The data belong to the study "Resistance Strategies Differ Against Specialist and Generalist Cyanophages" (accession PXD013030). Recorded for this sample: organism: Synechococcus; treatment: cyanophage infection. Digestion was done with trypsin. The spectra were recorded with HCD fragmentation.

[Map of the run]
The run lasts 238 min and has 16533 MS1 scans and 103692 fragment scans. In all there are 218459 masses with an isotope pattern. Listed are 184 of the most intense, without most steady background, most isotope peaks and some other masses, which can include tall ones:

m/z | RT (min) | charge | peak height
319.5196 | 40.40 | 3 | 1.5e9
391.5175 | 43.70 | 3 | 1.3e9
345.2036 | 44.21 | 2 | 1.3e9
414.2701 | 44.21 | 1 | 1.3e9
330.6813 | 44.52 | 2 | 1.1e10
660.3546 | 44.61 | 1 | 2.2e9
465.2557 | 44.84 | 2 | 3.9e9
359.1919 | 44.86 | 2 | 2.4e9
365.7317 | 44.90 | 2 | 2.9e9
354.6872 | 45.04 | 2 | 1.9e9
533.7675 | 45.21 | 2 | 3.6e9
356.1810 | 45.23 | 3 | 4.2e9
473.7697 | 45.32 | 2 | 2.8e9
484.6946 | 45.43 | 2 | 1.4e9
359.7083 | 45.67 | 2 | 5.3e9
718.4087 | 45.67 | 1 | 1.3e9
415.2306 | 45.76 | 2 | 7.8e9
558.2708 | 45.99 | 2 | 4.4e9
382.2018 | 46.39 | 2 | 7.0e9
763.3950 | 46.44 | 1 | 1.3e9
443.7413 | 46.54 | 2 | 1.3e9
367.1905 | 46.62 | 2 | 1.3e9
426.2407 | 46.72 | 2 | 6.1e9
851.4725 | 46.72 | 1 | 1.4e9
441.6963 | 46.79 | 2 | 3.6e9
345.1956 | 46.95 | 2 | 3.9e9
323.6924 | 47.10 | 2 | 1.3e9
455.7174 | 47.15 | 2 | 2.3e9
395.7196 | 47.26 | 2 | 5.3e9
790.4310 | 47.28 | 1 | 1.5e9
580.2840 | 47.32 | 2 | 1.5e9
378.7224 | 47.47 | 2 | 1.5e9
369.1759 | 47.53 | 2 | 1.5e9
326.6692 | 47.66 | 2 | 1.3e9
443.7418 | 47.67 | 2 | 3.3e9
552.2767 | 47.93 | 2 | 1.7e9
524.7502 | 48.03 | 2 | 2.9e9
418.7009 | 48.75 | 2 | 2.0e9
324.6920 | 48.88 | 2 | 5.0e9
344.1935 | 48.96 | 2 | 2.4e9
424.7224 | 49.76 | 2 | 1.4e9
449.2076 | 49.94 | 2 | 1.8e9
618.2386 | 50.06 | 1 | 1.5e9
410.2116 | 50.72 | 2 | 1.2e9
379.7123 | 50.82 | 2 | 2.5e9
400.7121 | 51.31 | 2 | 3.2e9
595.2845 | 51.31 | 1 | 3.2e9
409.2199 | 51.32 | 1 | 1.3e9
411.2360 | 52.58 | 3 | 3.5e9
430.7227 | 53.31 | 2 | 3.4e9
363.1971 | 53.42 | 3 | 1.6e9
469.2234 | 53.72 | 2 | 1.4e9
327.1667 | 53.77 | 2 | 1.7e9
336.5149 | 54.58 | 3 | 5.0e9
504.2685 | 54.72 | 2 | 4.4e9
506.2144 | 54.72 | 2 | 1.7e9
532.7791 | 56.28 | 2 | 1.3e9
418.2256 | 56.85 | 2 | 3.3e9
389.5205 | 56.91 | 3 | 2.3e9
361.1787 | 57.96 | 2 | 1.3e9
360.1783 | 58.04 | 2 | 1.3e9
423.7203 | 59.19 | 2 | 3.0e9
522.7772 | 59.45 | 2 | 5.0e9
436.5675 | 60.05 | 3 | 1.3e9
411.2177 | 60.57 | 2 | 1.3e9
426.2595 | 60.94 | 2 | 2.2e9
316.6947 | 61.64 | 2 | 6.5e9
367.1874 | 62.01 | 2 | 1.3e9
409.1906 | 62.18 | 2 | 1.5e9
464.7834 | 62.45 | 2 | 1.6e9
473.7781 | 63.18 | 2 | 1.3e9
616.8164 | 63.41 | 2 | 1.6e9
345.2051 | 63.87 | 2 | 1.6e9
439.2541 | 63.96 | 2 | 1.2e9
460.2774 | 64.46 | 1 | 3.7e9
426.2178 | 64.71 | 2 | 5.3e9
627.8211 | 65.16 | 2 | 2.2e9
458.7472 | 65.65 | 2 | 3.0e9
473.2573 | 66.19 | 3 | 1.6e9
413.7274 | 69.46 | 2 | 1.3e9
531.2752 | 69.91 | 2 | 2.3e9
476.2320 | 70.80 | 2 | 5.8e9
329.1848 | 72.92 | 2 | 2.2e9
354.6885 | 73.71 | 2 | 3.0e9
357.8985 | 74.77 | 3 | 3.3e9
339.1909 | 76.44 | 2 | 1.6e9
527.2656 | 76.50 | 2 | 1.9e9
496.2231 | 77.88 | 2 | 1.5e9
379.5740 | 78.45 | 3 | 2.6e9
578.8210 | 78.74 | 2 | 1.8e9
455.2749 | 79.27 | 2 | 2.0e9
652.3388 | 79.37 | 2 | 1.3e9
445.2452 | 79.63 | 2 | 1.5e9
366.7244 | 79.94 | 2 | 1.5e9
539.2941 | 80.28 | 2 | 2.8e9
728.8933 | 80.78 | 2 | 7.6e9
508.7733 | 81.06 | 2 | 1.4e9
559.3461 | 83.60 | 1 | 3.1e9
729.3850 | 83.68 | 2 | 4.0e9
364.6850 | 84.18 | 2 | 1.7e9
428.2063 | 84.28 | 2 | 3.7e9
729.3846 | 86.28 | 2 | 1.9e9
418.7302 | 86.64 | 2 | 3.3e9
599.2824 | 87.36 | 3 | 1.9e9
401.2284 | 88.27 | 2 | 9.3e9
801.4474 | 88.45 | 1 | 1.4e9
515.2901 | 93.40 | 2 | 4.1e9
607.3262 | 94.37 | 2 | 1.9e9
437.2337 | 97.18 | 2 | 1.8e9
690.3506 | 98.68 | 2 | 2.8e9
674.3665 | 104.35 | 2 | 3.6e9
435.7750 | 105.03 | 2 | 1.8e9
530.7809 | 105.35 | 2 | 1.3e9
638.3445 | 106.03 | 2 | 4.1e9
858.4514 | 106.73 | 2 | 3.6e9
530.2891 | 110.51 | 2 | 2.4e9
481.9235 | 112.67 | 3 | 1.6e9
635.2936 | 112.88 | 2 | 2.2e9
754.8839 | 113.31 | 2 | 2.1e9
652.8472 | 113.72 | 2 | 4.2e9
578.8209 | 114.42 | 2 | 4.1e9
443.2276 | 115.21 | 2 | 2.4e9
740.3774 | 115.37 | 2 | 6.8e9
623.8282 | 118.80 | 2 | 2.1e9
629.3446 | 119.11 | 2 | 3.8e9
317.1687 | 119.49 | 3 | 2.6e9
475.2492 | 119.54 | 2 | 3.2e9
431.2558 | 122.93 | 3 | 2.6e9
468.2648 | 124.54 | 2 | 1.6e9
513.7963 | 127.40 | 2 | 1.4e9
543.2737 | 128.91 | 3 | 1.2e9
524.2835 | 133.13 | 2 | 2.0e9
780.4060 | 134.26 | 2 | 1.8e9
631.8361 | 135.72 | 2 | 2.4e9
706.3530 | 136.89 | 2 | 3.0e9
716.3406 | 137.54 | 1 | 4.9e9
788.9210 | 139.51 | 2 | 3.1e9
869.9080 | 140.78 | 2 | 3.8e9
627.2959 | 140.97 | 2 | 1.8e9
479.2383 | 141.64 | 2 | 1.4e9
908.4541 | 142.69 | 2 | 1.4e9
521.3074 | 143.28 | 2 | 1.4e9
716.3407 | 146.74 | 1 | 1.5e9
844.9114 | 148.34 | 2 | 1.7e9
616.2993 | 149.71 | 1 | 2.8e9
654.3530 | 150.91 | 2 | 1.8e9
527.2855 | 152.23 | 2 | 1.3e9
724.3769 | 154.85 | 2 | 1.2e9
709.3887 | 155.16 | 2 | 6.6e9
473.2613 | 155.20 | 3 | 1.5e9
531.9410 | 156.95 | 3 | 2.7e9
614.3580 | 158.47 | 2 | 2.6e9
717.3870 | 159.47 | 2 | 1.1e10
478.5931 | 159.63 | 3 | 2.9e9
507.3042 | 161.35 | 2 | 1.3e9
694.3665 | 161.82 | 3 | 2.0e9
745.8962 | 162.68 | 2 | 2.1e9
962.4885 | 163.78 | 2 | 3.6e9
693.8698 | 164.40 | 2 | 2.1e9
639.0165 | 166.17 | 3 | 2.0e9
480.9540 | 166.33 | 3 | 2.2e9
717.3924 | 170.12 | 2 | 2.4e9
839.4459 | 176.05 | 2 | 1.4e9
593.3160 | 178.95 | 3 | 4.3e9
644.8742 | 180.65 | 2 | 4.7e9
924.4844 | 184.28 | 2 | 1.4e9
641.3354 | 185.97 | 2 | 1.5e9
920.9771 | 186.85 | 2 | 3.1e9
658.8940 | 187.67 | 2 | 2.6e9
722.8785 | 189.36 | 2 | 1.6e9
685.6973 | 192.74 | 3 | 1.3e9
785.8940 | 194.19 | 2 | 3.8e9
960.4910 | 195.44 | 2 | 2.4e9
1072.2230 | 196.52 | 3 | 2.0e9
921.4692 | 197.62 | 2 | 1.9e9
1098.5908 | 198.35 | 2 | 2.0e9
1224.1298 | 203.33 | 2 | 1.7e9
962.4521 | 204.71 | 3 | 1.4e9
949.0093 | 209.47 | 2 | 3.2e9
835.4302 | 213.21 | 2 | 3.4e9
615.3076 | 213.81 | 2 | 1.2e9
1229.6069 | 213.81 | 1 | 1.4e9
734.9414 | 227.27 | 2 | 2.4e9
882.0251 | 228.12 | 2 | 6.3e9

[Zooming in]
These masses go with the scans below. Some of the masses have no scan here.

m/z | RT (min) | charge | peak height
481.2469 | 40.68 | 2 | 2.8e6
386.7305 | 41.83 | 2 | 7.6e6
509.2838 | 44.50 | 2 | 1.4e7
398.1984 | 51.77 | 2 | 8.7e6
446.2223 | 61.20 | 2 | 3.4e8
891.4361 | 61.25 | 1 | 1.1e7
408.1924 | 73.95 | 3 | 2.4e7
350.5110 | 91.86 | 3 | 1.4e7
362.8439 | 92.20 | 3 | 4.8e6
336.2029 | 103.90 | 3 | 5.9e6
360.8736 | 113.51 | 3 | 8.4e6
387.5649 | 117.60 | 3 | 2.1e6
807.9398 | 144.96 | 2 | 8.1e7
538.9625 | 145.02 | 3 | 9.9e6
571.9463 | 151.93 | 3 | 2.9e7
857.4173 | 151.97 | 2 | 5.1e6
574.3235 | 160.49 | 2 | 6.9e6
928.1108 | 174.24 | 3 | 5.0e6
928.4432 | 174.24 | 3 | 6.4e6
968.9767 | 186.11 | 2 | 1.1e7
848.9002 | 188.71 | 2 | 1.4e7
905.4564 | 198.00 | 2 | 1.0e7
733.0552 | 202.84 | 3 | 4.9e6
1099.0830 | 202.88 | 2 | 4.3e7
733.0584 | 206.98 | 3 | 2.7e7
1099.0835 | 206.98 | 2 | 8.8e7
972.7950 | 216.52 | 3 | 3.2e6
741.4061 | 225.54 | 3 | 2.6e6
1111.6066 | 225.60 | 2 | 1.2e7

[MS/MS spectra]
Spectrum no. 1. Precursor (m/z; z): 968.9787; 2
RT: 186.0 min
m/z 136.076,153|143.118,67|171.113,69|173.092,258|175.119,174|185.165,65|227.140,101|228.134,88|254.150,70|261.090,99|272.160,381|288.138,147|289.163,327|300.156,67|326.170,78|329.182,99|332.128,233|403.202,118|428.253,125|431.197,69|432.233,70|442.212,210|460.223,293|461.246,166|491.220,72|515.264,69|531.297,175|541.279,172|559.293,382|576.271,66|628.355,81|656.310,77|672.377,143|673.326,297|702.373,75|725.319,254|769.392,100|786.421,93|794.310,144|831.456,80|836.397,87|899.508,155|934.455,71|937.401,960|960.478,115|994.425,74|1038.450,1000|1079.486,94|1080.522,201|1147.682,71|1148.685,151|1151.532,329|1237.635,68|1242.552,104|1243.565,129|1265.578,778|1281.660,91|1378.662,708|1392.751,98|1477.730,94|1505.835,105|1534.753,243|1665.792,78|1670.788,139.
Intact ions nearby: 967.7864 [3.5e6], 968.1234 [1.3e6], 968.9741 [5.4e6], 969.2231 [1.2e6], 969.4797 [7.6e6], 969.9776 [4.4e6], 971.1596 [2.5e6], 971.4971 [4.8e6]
What each peak is: {"y1 +R": 175.119, "y3 +GG": 289.163, "y5 +SD": 491.220, "y7 +SF": 725.319, "y9 +PD": 937.401, "y10 +T": 1038.450, "y11 +I": 1151.532, "y11++": 576.271, "y12 +N": 1265.578, "y13 +I": 1378.662, "y14 +V": 1477.730, "y15 +G": 1534.753, "y16 +M": 1665.792, "b2 +TA": 173.092, "b3 +V": 272.160, "b4 +M": 403.202, "b5 +G": 460.223, "b6 +V": 559.293, "b7 +I": 672.377, "b8 +N": 786.421, "b9 +I": 899.508, "b3-H2O": 254.150, "b5-H2O": 442.212, "b6-H2O": 541.279, "b8-NH3": 769.392, "b13-H2O": 1281.660, "a6": 531.297, "int(AV-CO)": 143.118, "int(AV)": 171.113, "int(IN)": 228.134, "int(VMG)": 288.138, "int(NIT)": 329.182}
Rank 1: TAVMGVINITPDSFSDGGR
Confidence in the match: 0.99
Competing matches: n/a

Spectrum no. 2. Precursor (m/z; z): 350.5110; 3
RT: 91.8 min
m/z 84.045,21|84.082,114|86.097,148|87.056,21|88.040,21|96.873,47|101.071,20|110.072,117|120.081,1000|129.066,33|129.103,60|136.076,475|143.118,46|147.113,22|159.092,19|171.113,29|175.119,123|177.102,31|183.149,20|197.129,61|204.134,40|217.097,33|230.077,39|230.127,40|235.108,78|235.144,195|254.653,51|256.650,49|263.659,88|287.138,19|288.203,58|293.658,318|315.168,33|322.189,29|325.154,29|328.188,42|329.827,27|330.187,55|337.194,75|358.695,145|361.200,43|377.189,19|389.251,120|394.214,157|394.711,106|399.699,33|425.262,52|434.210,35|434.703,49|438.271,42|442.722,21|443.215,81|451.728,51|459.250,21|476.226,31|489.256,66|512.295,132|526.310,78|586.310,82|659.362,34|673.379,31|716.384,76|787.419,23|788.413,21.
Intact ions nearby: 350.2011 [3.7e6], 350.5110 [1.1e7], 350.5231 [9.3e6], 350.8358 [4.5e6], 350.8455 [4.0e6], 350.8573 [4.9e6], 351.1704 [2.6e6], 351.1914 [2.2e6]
What each peak is: {"y1 +R": 175.119, "y2 +L": 288.203, "y3 +T": 389.251, "y4 +H": 526.310, "y4++": 263.659, "y5 +F": 673.379, "y5++": 337.194, "y6 +D": 788.413, "y6++": 394.711, "y7++ +N": 451.728, "y4-H2O++": 254.653, "y5-H2O++": 328.188, "y7-H2O++": 442.722, "y7-NH3++": 443.215, "int(ND)": 230.077, "imm(L/I)": 86.097, "imm(N)": 87.056, "imm(D)": 88.040, "imm(H)": 110.072, "imm(F)": 120.081}
Rank 1: FNDFHTLR
Confidence in the match: 0.99
Competing matches: n/a

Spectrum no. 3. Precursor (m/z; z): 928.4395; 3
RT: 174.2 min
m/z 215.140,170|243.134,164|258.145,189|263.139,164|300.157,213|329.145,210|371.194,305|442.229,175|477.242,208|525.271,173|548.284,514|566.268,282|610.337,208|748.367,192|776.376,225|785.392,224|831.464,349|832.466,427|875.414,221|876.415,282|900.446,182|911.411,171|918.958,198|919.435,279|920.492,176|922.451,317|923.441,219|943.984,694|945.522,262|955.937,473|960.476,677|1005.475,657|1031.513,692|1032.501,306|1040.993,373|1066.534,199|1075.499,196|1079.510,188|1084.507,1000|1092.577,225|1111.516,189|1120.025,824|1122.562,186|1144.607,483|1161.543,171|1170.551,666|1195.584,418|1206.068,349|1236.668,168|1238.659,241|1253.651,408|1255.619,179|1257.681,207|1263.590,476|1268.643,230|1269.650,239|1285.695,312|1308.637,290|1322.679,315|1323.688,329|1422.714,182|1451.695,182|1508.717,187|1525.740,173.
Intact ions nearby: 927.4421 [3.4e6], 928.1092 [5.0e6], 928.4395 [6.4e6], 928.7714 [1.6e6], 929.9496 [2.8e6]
What each peak is: {"y7": 785.392, "y8 +H": 922.451, "y12": 1308.637, "y14 +AE": 1508.717, "y17++ +C(cam)EL": 955.937, "y18++ +V": 1005.475, "y19++ +A": 1040.993, "y20++ +S": 1084.507, "y21++ +A": 1120.025, "y22++ +T": 1170.551, "y23++ +A": 1206.068, "y24++ +D": 1263.590, "b4": 371.194, "b5 +A": 442.229, "y20-H2O++": 1075.499, "y21-NH3++": 1111.516, "y22-H2O++": 1161.543, "b6-H2O": 525.271, "int(SAV)": 258.145, "int(ALD)": 300.157}
Rank 1: AALDATASAVC(cam)ELAESEGLHSHAESVR picked at isotope +2
Confidence in the match: 0.90
Competing matches: n/a

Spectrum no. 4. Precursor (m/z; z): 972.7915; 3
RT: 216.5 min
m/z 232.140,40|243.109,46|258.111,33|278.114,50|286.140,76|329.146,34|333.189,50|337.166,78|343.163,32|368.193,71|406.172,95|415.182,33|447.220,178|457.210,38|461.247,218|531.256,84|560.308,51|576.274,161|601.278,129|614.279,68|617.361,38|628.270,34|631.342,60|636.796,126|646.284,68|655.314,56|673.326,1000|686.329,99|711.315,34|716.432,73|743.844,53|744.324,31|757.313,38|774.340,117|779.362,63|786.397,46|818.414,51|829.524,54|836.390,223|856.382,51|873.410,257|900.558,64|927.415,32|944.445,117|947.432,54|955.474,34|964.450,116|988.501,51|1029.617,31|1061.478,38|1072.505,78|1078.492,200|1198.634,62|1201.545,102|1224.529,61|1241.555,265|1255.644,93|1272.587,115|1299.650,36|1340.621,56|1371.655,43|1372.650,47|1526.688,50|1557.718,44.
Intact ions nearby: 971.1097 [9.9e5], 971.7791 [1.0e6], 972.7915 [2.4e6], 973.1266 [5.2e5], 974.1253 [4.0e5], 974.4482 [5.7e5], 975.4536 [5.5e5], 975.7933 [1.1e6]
What each peak is: nothing assigned
Rank 1: unidentified

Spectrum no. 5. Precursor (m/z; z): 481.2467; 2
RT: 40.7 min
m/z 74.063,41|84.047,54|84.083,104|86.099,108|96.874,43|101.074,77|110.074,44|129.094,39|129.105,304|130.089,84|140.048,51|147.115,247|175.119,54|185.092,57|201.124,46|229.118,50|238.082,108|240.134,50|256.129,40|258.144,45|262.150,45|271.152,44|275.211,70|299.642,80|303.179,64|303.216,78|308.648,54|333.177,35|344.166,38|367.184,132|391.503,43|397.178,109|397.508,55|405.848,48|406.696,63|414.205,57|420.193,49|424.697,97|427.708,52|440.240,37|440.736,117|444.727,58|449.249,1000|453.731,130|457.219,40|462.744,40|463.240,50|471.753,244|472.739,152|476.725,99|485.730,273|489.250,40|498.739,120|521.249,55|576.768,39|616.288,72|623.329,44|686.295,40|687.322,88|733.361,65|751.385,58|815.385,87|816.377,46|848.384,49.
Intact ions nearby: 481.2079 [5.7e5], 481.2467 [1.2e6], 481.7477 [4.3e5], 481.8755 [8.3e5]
What each peak is: {"y1 +K": 147.115, "b2 +RN": 271.152, "b5 +PTM(ox)": 616.288, "b5++": 308.648, "b6 +A": 687.322, "b6++": 344.166, "b7 +Q": 815.385, "y2-NH3": 258.144, "b5-H2O++": 299.642, "b6-CH4SO": 623.329, "b7-CH4SO": 751.385, "parent-CH4SO++": 449.249, "parent-NH3++": 472.739}
Rank 1: RNPTM(ox)AQK
Confidence in the match: 0.95
Competing matches: n/a

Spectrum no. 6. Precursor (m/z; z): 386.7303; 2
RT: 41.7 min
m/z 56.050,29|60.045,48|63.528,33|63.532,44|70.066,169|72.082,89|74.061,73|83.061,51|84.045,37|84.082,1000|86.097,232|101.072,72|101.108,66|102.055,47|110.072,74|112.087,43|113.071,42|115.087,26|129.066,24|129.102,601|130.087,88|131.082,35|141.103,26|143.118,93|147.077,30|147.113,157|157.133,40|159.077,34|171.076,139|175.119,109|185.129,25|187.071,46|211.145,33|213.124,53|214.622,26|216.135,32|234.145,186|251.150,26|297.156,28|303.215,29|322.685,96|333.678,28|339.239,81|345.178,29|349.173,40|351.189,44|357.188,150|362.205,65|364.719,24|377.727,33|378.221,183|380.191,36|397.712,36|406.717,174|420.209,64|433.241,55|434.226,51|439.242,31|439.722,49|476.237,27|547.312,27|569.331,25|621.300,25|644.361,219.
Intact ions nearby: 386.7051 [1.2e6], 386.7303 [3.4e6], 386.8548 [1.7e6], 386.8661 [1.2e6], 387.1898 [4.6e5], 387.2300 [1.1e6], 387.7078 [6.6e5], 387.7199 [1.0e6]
What each peak is: nothing assigned
Rank 1: unknown

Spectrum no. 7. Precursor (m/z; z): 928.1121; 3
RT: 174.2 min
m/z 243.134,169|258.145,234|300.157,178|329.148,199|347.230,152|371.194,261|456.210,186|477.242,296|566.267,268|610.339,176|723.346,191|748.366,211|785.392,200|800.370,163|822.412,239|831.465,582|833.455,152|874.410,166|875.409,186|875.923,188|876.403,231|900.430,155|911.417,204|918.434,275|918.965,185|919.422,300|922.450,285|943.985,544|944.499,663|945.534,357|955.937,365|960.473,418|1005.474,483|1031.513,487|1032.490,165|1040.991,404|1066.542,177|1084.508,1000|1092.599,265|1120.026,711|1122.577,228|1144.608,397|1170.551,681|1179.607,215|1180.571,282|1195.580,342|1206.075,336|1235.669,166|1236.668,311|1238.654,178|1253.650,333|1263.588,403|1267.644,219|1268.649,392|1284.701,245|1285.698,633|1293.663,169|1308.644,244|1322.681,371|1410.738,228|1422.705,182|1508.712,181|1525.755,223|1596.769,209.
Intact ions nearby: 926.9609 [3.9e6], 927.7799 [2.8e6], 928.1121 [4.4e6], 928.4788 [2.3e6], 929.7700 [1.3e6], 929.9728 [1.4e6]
What each peak is: {"y7": 785.392, "y8 +H": 922.450, "y12": 1308.644, "y14 +AE": 1508.712, "y16++ +EL": 875.923, "y17++ +C(cam)": 955.937, "y18++ +V": 1005.474, "y19++ +A": 1040.991, "y20++ +S": 1084.508, "y21++ +A": 1120.026, "y22++ +T": 1170.551, "y23++ +A": 1206.075, "y24++ +D": 1263.588, "b4": 371.194, "int(SAV)": 258.145, "int(ALD)": 300.157}
Rank 1: AALDATASAVC(cam)ELAESEGLHSHAESVR picked at isotope +1
Confidence in the match: 0.99
Competing matches: n/a

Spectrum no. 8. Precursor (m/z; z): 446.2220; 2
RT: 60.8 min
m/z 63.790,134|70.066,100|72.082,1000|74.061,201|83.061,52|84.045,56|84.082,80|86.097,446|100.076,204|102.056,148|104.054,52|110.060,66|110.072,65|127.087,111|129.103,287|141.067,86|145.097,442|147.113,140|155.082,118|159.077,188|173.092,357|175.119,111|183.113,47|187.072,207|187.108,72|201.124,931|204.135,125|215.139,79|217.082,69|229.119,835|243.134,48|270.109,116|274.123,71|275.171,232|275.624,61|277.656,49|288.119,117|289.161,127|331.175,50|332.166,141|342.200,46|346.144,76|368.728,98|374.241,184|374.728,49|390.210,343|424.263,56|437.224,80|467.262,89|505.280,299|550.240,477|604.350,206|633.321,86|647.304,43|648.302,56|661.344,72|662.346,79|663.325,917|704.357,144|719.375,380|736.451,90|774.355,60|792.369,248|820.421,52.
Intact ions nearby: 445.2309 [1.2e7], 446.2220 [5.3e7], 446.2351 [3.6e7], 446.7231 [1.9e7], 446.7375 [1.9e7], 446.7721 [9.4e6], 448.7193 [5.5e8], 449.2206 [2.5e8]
What each peak is: {"y1 +R": 175.119, "y3 +GG": 289.161, "y4 +T": 390.210, "y5 +C(cam)": 550.240, "y5++": 275.624, "y6 +L": 663.325, "y6++": 332.166, "y7 +E": 792.369, "b2 +VE": 229.119, "b3 +L": 342.200, "y7-H2O": 774.355, "a2": 201.124, "int(TG-H2O)": 141.067, "int(TG)": 159.077, "int(EL-CO)": 215.139, "int(EL)": 243.134, "int(LC(cam))": 274.123, "imm(V)": 72.082, "imm(T)": 74.061, "imm(E-H2O)": 84.045, "imm(L/I)": 86.097, "imm(E)": 102.056}
Rank 1: VELC(cam)TGGR
Confidence in the match: 0.99
Competing matches: n/a
Probably co-isolated: ATDVMVAGK, 2+, precursor 446.23. Ions: y1 147.113, b2 173.092, y2 204.135, y3 275.171, b3 288.119, y4 374.241, y5 505.280, y6 604.350, y7 719.375, y8 820.421

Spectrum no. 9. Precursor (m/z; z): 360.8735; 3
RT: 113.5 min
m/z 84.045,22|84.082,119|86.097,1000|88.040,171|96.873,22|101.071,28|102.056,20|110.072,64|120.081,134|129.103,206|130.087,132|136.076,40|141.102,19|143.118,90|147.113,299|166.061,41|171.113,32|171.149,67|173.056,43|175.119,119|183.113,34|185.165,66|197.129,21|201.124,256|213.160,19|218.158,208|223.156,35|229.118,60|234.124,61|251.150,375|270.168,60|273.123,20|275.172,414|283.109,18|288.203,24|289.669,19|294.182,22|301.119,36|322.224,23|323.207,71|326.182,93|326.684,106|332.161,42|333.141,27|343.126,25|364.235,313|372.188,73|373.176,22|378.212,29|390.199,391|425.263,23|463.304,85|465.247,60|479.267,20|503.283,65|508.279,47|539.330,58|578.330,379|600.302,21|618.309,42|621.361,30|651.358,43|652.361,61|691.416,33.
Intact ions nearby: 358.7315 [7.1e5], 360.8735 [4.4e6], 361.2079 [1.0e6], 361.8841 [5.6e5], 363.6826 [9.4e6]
What each peak is: {"y1 +K": 147.113, "y3 +GA": 275.172, "y4 +D": 390.199, "y5 +L": 503.283, "y6 +D": 618.309, "b2 +LH": 251.150, "b3 +L": 364.235, "b4 +V": 463.304, "b5 +D": 578.330, "b5++": 289.669, "b6 +L": 691.416, "y1-H2O": 129.103, "y1-NH3": 130.087, "y2-NH3": 201.124, "y4-H2O": 372.188, "y4-NH3": 373.176, "y6-H2O": 600.302, "a2": 223.156, "int(DG)": 173.056, "int(LV-CO)": 185.165, "int(LV)": 213.160, "int(DL)": 229.118, "int(HLVD)": 465.247, "imm(K-NH3)": 84.082, "imm(L/I)": 86.097, "imm(D)": 88.040, "imm(H)": 110.072}
Rank 1: LHLVDLDGAK
Confidence in the match: 0.99
Competing matches: n/a

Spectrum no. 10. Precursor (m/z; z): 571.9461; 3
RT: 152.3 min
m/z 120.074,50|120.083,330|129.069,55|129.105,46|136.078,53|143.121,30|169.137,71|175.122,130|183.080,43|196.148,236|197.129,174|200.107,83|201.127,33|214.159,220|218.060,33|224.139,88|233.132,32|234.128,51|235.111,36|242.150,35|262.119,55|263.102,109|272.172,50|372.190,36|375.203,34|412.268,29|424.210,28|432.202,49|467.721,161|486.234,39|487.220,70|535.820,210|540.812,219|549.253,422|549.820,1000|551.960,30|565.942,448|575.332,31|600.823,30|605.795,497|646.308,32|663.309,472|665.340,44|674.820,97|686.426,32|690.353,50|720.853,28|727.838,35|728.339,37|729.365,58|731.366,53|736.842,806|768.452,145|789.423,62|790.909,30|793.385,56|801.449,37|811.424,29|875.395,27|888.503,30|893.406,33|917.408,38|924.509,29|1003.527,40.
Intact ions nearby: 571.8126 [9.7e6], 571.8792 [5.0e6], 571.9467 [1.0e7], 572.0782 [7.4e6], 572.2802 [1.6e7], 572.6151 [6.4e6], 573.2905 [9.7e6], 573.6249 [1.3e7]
What each peak is: {"y3 +PC(cam)R": 432.202, "y7++": 467.721, "y8++ +Y": 549.253, "y9++ +L": 605.795, "y10++ +D": 663.309, "y11++ +F": 736.842, "y12++ +I": 793.385, "b2 +QI": 242.150, "y7-NH3": 917.408, "y11-H2O++": 727.838, "b2-H2O": 224.139, "b3-NH3": 372.190, "b4-H2O": 486.234, "b4-NH3": 487.220, "parent-H2O+++": 565.942, "int(FD)": 263.102, "y11-H2O++ M+1": 728.339}
Rank 1: QIFDLYSC(cam)VRPC(cam)R
Confidence in the match: 0.99
Competing matches: n/a

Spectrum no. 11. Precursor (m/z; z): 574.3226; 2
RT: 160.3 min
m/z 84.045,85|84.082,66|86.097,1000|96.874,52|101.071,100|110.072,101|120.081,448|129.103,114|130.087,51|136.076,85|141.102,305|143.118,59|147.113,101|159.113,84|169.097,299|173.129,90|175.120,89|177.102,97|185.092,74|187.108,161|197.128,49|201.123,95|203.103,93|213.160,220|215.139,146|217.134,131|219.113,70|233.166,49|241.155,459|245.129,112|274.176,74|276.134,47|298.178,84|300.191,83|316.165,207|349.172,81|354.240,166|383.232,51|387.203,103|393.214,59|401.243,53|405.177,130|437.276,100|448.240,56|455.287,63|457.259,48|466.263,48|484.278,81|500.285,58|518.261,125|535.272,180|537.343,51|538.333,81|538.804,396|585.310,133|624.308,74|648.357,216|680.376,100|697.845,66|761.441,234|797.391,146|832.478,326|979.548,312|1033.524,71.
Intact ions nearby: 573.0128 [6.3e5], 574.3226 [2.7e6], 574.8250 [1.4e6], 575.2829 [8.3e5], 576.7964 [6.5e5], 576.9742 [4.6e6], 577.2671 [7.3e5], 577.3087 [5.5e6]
What each peak is: {"y1 +K": 147.113, "y3 +SD": 349.172, "y4 +V": 448.240, "y5 +S": 535.272, "y6 +L": 648.357, "y7 +L": 761.441, "y8 +A": 832.478, "y9 +F": 979.548, "y10++ +P": 538.804, "b2 +AP": 169.097, "b3 +F": 316.165, "b4 +A": 387.203, "b5 +L": 500.285, "y1-H2O": 129.103, "y1-NH3": 130.087, "a2": 141.102, "int(SV-CO)": 159.113, "int(LS-CO)": 173.129, "int(SV)": 187.108, "int(LS)": 201.123, "int(PF-CO)": 217.134, "int(FA)": 219.113, "int(PF)": 245.129, "int(LSV)": 300.191, "imm(K-NH3)": 84.082, "imm(L/I)": 86.097, "imm(F)": 120.081}
Rank 1: APFALLSVSDK
Confidence in the match: 0.99
Competing matches: n/a

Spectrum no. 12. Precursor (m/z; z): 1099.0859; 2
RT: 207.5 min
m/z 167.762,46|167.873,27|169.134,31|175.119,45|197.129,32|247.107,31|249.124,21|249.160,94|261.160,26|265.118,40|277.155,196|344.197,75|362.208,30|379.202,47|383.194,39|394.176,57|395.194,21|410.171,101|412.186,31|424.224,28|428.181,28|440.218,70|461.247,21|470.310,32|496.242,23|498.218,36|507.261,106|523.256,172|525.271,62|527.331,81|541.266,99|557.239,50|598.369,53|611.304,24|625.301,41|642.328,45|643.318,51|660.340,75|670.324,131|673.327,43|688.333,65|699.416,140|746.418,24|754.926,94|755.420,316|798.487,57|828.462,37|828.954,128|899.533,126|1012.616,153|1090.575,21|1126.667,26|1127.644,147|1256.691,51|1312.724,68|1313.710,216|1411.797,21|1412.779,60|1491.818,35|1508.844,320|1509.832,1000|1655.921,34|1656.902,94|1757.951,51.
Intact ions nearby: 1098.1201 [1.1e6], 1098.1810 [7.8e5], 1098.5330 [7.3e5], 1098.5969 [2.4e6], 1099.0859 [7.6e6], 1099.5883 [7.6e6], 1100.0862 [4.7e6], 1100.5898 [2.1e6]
What each peak is: {"y1 +R": 175.119, "y4 +PVV": 470.310, "y5 +G": 527.331, "y6 +A": 598.369, "y7 +T": 699.416, "y8 +V": 798.487, "y9 +T": 899.533, "y10 +L": 1012.616, "y11 +N(deam)": 1127.644, "y12 +E": 1256.691, "y13 +G": 1313.710, "y14 +V": 1412.779, "y15 +P": 1509.832, "y15++": 755.420, "y16 +F": 1656.902, "y16++": 828.954, "y17 +T": 1757.951, "b2 +LY": 277.155, "b3 +Y": 440.218, "b4 +T": 541.266, "b5 +F": 688.333, "y15-H2O": 1491.818, "y15-H2O++": 746.418, "b4-H2O": 523.256, "b5-H2O": 670.324, "a2": 249.160, "a5": 660.340, "parent-NH3++": 1090.575, "int(PV-CO)": 169.134, "int(PV)": 197.129, "int(YT-H2O)": 247.107, "int(TF)": 249.124, "int(YT)": 265.118, "int(FPV)": 344.197, "int(PVGE)": 383.194, "int(YTF-H2O)": 394.176, "int(YYT-H2O)": 410.171, "int(YTF)": 412.186, "int(YYT)": 428.181, "int(PVGEN(deam))": 498.218, "int(PVGEN(deam)L)": 611.304}
Rank 1: LYYTFPVGEN(deam)LTVTAGPVVR
Confidence in the match: 0.99
Competing matches: n/a

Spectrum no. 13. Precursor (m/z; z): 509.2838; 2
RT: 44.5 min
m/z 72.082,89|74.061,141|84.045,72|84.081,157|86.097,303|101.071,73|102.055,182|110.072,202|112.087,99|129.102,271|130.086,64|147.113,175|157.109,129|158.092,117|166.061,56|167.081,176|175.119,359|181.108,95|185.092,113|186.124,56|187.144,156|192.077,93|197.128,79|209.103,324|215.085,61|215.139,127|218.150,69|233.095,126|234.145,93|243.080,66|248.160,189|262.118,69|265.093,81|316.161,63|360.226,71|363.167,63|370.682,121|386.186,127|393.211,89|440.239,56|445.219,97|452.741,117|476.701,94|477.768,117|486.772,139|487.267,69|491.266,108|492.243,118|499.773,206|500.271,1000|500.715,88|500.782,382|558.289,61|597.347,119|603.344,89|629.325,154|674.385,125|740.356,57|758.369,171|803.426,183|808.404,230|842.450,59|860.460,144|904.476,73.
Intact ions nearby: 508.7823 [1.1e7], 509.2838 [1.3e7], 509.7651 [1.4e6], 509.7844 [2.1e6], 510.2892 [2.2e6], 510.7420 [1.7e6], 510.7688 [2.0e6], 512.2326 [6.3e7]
What each peak is: {"y1 +K": 147.113, "y2 +A": 218.150, "y5 +AEK(cam)": 603.344, "y6 +A": 674.385, "y7 +E": 803.426, "y8 +T": 904.476, "y8++": 452.741, "b2 +LT": 215.139, "y1-H2O": 129.102, "y1-NH3": 130.086, "y7-H2O++": 393.211, "b2-H2O": 197.128, "a2": 187.144, "imm(T)": 74.061, "imm(E-H2O)": 84.045, "imm(K-NH3)": 84.081, "imm(L/I)": 86.097, "imm(E)": 102.055}
Rank 1: LTEAAEK(cam)AK
Confidence in the match: 0.60
Competing matches: LTEAAE(cam)KAK (confidence 0.15)
Localization is not certain.

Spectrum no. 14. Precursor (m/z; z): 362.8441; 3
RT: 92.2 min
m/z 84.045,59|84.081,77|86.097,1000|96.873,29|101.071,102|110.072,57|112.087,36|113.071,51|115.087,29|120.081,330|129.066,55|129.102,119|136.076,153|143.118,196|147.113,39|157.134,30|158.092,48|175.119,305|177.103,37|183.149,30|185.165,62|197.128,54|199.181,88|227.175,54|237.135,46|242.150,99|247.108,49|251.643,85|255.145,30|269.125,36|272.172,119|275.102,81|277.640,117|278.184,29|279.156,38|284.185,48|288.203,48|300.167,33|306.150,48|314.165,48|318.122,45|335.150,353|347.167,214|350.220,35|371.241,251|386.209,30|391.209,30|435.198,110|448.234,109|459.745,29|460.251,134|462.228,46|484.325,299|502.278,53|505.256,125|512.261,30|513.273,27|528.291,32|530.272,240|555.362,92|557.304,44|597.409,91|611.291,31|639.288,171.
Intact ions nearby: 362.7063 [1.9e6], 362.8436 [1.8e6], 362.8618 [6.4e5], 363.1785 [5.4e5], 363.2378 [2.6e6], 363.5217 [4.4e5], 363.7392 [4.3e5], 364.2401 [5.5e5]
What each peak is: {"y1 +R": 175.119, "y2 +C(cam)": 335.150, "y3 +L": 448.234, "y4 +G": 505.256, "y7++ +RDF": 462.228, "b3 +YRD": 435.198, "b5 +FG": 639.288, "y1-NH3": 158.092, "y2-NH3": 318.122, "a5": 611.291, "imm(L/I)": 86.097, "imm(R-NH3)": 112.087, "imm(F)": 120.081, "imm(Y)": 136.076}
Rank 1: YRDFGLC(cam)R
Confidence in the match: 0.99
Competing matches: n/a

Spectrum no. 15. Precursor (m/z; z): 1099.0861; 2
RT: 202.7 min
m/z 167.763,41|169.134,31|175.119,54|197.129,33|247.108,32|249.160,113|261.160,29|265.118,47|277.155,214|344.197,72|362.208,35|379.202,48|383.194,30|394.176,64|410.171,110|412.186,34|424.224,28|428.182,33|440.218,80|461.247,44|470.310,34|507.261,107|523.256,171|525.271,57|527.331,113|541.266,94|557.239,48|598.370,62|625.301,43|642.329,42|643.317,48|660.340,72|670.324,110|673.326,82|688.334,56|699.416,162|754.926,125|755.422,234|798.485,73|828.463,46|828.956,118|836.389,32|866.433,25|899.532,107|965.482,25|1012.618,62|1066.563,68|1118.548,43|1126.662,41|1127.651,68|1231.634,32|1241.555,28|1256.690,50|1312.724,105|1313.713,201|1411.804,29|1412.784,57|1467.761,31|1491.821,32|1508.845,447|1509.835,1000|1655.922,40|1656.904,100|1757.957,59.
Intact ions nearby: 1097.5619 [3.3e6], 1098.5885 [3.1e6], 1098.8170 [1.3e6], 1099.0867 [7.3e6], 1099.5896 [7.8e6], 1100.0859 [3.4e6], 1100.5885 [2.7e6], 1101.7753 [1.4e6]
The same precursor as scan 12, but 5 min earlier. The peaks in common include that scan's y12, y13, y14, y15, y15++, y16, y16++ and y17.
What each peak is: {"y1 +R": 175.119, "y4 +PVV": 470.310, "y5 +G": 527.331, "y6 +A": 598.370, "y7 +T": 699.416, "y8 +V": 798.485, "y9 +T": 899.532, "y10 +L": 1012.618, "y11 +N(deam)": 1127.651, "y12 +E": 1256.690, "y13 +G": 1313.713, "y14 +V": 1412.784, "y15 +P": 1509.835, "y15++": 755.422, "y16 +F": 1656.904, "y16++": 828.956, "y17 +T": 1757.957, "b2 +LY": 277.155, "b3 +Y": 440.218, "b4 +T": 541.266, "b5 +F": 688.334, "y15-H2O": 1491.821, "b4-H2O": 523.256, "b5-H2O": 670.324, "a2": 249.160, "a5": 660.340, "int(PV-CO)": 169.134, "int(PV)": 197.129, "int(YT-H2O)": 247.108, "int(YT)": 265.118, "int(FPV)": 344.197, "int(PVGE)": 383.194, "int(YTF-H2O)": 394.176, "int(YYT-H2O)": 410.171, "int(YTF)": 412.186, "int(YYT)": 428.182}
Rank 1: LYYTFPVGEN(deam)LTVTAGPVVR
Confidence in the match: 0.95
Competing matches: n/a

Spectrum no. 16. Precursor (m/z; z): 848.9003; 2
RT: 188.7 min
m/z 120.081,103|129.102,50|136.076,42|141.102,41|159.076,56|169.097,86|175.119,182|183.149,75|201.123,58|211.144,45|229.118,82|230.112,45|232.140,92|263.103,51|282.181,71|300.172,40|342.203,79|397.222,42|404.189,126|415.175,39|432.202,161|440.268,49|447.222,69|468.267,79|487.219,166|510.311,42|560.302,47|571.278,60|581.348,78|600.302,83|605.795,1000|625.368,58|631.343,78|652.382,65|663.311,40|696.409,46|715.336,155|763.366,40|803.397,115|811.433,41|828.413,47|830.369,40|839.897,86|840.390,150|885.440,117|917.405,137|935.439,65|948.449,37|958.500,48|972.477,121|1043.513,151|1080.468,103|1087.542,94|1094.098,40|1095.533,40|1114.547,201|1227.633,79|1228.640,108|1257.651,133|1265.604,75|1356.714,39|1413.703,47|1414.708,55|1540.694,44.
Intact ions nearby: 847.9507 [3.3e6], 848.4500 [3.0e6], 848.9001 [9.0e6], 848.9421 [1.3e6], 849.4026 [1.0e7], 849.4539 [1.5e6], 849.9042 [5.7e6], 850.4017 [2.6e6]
Compared with scan 10, this peptide measures about 17.03 Da lighter. Shared peaks include scan 10's y3, y9++ and y10++.
What each peak is: {"y1 +R": 175.119, "y3 +PC(cam)": 432.202, "y9++": 605.795, "y10++ +D": 663.311, "b4": 487.219, "b5 +L": 600.302, "b6 +Y": 763.366, "b10": 1265.604, "y3-NH3": 415.175, "y4-NH3": 571.278, "y6-NH3": 830.369, "y7-NH3": 917.405, "y8-NH3": 1080.468, "parent-H2O++": 839.897, "parent-NH3++": 840.390, "int(DL-CO)": 201.123, "int(DL)": 229.118, "int(FD)": 263.103, "imm(F)": 120.081, "imm(Y)": 136.076}
Rank 1: (pyro)-QIFDLYSC(cam)VRPC(cam)R
Confidence in the match: 0.99
Competing matches: n/a

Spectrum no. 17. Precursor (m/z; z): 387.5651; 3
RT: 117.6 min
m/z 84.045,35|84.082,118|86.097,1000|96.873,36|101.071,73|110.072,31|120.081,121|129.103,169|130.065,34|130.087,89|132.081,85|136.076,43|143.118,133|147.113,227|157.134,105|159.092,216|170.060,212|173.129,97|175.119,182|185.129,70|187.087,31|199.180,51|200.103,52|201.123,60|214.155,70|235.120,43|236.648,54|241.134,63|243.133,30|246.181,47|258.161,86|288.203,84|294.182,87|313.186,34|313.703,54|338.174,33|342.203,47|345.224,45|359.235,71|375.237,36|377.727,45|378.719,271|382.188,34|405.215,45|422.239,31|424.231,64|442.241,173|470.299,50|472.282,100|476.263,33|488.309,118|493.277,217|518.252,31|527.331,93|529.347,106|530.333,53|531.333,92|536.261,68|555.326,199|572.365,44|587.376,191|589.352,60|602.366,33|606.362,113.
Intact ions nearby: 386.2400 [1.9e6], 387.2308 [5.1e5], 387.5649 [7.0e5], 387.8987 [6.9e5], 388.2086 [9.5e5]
What each peak is: {"y1 +K": 147.113, "y2 +F": 294.182, "y3 +Q": 422.239, "y4 +A": 493.277, "y5 +L": 606.362, "b4": 442.241, "b5 +L": 555.326, "y1-H2O": 129.103, "y1-NH3": 130.087, "y3-NH3": 405.215, "b4-H2O": 424.231, "a5": 527.331, "int(LAQ)": 313.186, "imm(Q-NH3)": 84.045, "imm(K-NH3)": 84.082, "imm(L/I)": 86.097, "imm(Q)": 101.071, "imm(F)": 120.081}
Rank 1: RPTSLLAQFK
Confidence in the match: 0.99
Competing matches: n/a

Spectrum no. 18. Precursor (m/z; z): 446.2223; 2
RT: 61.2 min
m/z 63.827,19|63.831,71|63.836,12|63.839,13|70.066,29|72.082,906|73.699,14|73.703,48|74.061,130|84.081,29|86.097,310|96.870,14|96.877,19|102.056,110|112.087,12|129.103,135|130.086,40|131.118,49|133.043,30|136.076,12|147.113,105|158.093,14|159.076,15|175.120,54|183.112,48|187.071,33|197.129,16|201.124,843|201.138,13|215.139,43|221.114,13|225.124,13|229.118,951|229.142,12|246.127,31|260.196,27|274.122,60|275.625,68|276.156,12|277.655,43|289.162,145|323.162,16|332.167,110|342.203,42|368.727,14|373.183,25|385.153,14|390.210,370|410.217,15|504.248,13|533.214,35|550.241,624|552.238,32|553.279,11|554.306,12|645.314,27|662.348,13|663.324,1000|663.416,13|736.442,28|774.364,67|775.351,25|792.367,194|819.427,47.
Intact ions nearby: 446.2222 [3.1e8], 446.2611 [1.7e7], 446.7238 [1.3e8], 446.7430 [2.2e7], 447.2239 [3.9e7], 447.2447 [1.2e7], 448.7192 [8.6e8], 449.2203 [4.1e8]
Same precursor as scan 8 and at about the same time. Shared peaks include that scan's y1, y3, y4, y5, y5++, y6, y6++ and y7.
What each peak is: {"y1 +R": 175.120, "y3 +GG": 289.162, "y4 +T": 390.210, "y5 +C(cam)": 550.241, "y5++": 275.625, "y6 +L": 663.324, "y6++": 332.167, "y7 +E": 792.367, "b2 +VE": 229.118, "b3 +L": 342.203, "y1-NH3": 158.093, "y4-NH3": 373.183, "y5-NH3": 533.214, "y6-H2O": 645.314, "y6-H2O++": 323.162, "y7-H2O": 774.364, "a2": 201.124, "int(TG)": 159.076, "int(LC(cam)-CO)": 246.127, "int(LC(cam))": 274.122, "imm(V)": 72.082, "imm(T)": 74.061, "imm(L/I)": 86.097, "imm(E)": 102.056, "imm(R-NH3)": 112.087, "imm(C(cam))": 133.043}
Rank 1: VELC(cam)TGGR
Confidence in the match: 0.99
Competing matches: n/a

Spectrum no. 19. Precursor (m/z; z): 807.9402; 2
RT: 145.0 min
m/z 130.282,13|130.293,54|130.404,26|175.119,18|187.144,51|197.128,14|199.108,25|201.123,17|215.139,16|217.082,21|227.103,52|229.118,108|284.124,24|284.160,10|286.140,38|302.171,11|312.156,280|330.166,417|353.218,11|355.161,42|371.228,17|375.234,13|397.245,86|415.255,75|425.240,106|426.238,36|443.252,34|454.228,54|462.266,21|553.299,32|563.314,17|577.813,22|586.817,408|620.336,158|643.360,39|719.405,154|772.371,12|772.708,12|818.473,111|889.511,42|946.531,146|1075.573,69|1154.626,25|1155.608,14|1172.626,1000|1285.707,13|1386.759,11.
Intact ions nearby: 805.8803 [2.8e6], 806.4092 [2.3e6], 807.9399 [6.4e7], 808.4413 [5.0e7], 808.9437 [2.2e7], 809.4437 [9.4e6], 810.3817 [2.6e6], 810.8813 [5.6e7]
What each peak is: {"y1 +R": 175.119, "y3 +SL": 375.234, "y4 +S": 462.266, "y5 +T": 563.314, "y6 +G": 620.336, "y7 +V": 719.405, "y8 +V": 818.473, "y9 +A": 889.511, "y10 +G": 946.531, "y11 +E": 1075.573, "y12 +P": 1172.626, "y12++": 586.817, "y13 +L": 1285.707, "y13++": 643.360, "y14 +T": 1386.759, "b2 +LD": 229.118, "b3 +T": 330.166, "b4 +L": 443.252, "y12-H2O": 1154.626, "y12-NH3": 1155.608, "y12-H2O++": 577.813, "b3-H2O": 312.156, "b4-H2O": 425.240, "a2": 201.123, "a3": 302.171, "a4": 415.255, "int(TL-CO)": 187.144, "int(TL-H2O)": 197.128, "int(PE-CO)": 199.108, "int(TL)": 215.139, "int(DT)": 217.082, "int(PE)": 227.103, "int(PEG)": 284.124, "int(PEGA)": 355.161, "int(PEGAV)": 454.228, "int(PEGAVV)": 553.299}
Rank 1: LDTLPEGAVVGTSSLR
Confidence in the match: 0.99
Competing matches: n/a

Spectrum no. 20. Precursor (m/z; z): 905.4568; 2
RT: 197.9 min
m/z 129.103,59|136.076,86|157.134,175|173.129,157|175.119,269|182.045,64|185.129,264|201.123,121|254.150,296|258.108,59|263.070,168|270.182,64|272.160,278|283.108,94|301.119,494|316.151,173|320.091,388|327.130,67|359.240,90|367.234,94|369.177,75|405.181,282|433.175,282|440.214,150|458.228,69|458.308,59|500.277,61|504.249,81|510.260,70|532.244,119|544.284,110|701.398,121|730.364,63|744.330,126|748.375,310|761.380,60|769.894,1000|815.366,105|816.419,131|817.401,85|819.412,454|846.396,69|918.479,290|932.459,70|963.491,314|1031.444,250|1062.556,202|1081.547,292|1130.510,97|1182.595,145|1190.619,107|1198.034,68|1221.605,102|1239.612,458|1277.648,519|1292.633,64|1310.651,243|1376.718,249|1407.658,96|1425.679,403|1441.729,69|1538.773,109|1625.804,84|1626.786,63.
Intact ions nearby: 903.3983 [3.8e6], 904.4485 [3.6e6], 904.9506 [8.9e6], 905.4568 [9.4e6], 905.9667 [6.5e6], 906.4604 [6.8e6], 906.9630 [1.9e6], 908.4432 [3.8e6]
What each peak is: {"y1 +R": 175.119, "y3 +LA": 359.240, "y4 +V": 458.308, "y6 +QD": 701.398, "y7 +D": 816.419, "y8 +F": 963.491, "y9 +V": 1062.556, "y10 +Q": 1190.619, "y11 +S": 1277.648, "y12 +V": 1376.718, "b2 +DM(ox)": 263.070, "b3 +G": 320.091, "b4 +L": 433.175, "b5 +V": 532.244, "b8 +SQV": 846.396, "b4-CH4SO": 369.177, "a4": 405.181, "a5": 504.249, "int(GLV)": 270.182}
Rank 1: DM(ox)GLVSQVFDQDVLAR picked at isotope +1
Confidence in the match: 0.90
Competing matches: n/a

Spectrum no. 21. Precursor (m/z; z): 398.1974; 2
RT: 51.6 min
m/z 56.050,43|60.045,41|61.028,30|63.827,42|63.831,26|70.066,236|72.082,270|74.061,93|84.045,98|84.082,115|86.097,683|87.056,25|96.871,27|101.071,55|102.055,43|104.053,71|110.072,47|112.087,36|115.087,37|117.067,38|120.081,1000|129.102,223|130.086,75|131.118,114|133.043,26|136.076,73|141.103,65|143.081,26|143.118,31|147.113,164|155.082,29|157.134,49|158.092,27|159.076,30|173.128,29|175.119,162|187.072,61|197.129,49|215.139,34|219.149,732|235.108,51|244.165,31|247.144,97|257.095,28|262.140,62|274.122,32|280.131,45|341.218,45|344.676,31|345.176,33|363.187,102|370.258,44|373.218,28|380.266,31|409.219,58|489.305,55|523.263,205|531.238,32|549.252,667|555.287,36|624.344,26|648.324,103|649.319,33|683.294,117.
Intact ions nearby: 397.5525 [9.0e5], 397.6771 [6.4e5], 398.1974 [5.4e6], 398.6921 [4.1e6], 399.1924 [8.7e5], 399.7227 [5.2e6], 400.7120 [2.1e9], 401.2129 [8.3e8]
What each peak is: {"y1 +K": 147.113, "y2 +D": 262.140, "y3 +T": 363.187, "y5 +GE": 549.252, "y6 +V": 648.324, "b2 +FV": 247.144, "y1-H2O": 129.102, "y1-NH3": 130.086, "y3-H2O": 345.176, "y5-H2O": 531.238, "a2": 219.149, "int(GE-CO)": 159.076, "int(GE)": 187.072, "imm(V)": 72.082, "imm(T)": 74.061, "imm(E-H2O)": 84.045, "imm(K-NH3)": 84.082, "imm(E)": 102.055, "imm(F)": 120.081}
Rank 1: FVGETDK
Confidence in the match: 0.99
Competing matches: n/a

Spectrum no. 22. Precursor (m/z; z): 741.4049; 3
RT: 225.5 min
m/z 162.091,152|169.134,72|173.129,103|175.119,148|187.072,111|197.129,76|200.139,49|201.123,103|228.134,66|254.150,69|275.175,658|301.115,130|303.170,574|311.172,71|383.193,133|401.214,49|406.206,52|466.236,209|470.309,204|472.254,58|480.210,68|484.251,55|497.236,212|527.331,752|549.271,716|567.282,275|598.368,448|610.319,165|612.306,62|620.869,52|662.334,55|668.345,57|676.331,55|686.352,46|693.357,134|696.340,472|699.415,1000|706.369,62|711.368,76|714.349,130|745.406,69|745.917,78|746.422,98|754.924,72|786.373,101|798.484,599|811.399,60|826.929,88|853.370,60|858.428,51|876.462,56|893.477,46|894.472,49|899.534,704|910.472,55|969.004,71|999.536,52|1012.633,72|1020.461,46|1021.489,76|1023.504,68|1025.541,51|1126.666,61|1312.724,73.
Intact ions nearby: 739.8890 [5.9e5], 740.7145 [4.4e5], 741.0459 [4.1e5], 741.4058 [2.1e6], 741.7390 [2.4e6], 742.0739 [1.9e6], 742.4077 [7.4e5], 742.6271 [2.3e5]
Against scan 15, the neutral mass is about 25.04 Da heavier. The peaks in common include scan 15's y1, y4, y5, y6, y7, y8 and y9.
What each peak is: {"y1 +R": 175.119, "y4 +PVV": 470.309, "y5 +G": 527.331, "y6 +A": 598.368, "y7 +T": 699.415, "y8 +V": 798.484, "y9 +T": 899.534, "y11 +NL": 1126.666, "y13 +GE": 1312.724, "y15++ +PV": 754.924, "b2 +(+26)-LY": 303.170, "b3 +Y": 466.236, "b4 +T": 567.282, "b5 +F": 714.349, "b6 +P": 811.399, "b7 +V": 910.472, "y15-H2O++": 745.917, "b4-H2O": 549.271, "b5-H2O": 696.340, "a2": 275.175, "a5": 686.352, "int(PV-CO)": 169.134, "int(TV-CO)": 173.129, "int(GE)": 187.072, "int(PV)": 197.129, "int(NL-CO)": 200.139, "int(TV)": 201.123, "int(NL)": 228.134, "int(PVG)": 254.150, "int(GEN)": 301.115, "int(PVGE)": 383.193, "int(PVGEN)": 497.236, "int(PVGENL)": 610.319, "y15-H2O++ M+1": 746.422}
Rank 1: (+26)-LYYTFPVGENLTVTAGPVVR
Confidence in the match: 0.85
Competing matches: n/a

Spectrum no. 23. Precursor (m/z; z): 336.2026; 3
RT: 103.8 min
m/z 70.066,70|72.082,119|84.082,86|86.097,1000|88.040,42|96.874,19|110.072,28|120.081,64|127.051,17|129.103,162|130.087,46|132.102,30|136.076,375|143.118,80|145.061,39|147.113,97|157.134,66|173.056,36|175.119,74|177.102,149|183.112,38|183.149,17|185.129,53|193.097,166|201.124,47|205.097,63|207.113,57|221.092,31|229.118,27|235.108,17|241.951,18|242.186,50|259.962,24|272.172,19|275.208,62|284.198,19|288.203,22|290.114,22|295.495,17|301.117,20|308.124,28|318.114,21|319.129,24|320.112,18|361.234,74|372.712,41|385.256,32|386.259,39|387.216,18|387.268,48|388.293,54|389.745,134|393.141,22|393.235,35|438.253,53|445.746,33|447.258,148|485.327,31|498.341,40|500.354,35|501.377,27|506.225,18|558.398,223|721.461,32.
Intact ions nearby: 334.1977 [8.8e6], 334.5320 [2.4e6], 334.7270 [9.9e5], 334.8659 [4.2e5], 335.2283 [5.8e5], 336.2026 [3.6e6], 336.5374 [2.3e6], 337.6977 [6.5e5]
What each peak is: {"y1 +K": 147.113, "y2 +K": 275.208, "y3 +L": 388.293, "y4 +L": 501.377, "y5 +G": 558.398, "y6 +Y": 721.461, "y6++": 361.234, "y7++ +G": 389.745, "y8++ +D": 447.258, "b2 +LD": 229.118, "b5 +GYG": 506.225, "y1-H2O": 129.103, "y1-NH3": 130.087, "y8-H2O++": 438.253, "a2": 201.124, "int(DG-CO)": 145.061, "int(DG)": 173.056, "int(GY-CO)": 193.097, "int(GY)": 221.092, "int(LK)": 242.186, "int(GLL)": 284.198, "int(DGYG)": 393.141, "imm(K-NH3)": 84.082, "imm(L/I)": 86.097, "imm(D)": 88.040, "imm(Y)": 136.076}
Rank 1: LDGYGLLKK
Confidence in the match: 0.99
Competing matches: n/a

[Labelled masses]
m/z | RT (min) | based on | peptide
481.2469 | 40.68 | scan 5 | RNPTM(ox)AQK
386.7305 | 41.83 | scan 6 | no label
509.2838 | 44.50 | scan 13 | LTEAAEK(cam)AK (uncertain)
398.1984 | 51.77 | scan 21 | FVGETDK
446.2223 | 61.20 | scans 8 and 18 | VELC(cam)TGGR
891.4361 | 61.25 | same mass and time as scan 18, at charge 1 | VELC(cam)TGGR
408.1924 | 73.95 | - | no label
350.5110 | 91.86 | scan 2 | FNDFHTLR
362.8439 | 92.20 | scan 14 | YRDFGLC(cam)R
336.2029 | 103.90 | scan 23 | LDGYGLLKK
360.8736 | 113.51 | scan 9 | LHLVDLDGAK
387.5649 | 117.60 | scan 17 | RPTSLLAQFK
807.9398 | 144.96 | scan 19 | LDTLPEGAVVGTSSLR
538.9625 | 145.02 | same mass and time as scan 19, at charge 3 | LDTLPEGAVVGTSSLR
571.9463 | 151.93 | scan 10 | QIFDLYSC(cam)VRPC(cam)R
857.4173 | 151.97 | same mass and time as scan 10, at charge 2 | QIFDLYSC(cam)VRPC(cam)R
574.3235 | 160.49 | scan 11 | APFALLSVSDK
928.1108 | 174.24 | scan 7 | AALDATASAVC(cam)ELAESEGLHSHAESVR picked at isotope +1
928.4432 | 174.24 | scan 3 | AALDATASAVC(cam)ELAESEGLHSHAESVR picked at isotope +2
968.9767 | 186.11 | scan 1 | TAVMGVINITPDSFSDGGR
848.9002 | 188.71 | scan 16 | (pyro)-QIFDLYSC(cam)VRPC(cam)R
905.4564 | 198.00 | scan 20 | DM(ox)GLVSQVFDQDVLAR picked at isotope +1
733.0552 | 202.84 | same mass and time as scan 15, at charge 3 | LYYTFPVGEN(deam)LTVTAGPVVR
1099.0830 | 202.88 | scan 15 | LYYTFPVGEN(deam)LTVTAGPVVR
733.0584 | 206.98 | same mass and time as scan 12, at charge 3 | LYYTFPVGEN(deam)LTVTAGPVVR
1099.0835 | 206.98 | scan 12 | LYYTFPVGEN(deam)LTVTAGPVVR
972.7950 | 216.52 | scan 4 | no label
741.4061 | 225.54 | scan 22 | (+26)-LYYTFPVGENLTVTAGPVVR
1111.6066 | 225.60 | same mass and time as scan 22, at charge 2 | (+26)-LYYTFPVGENLTVTAGPVVR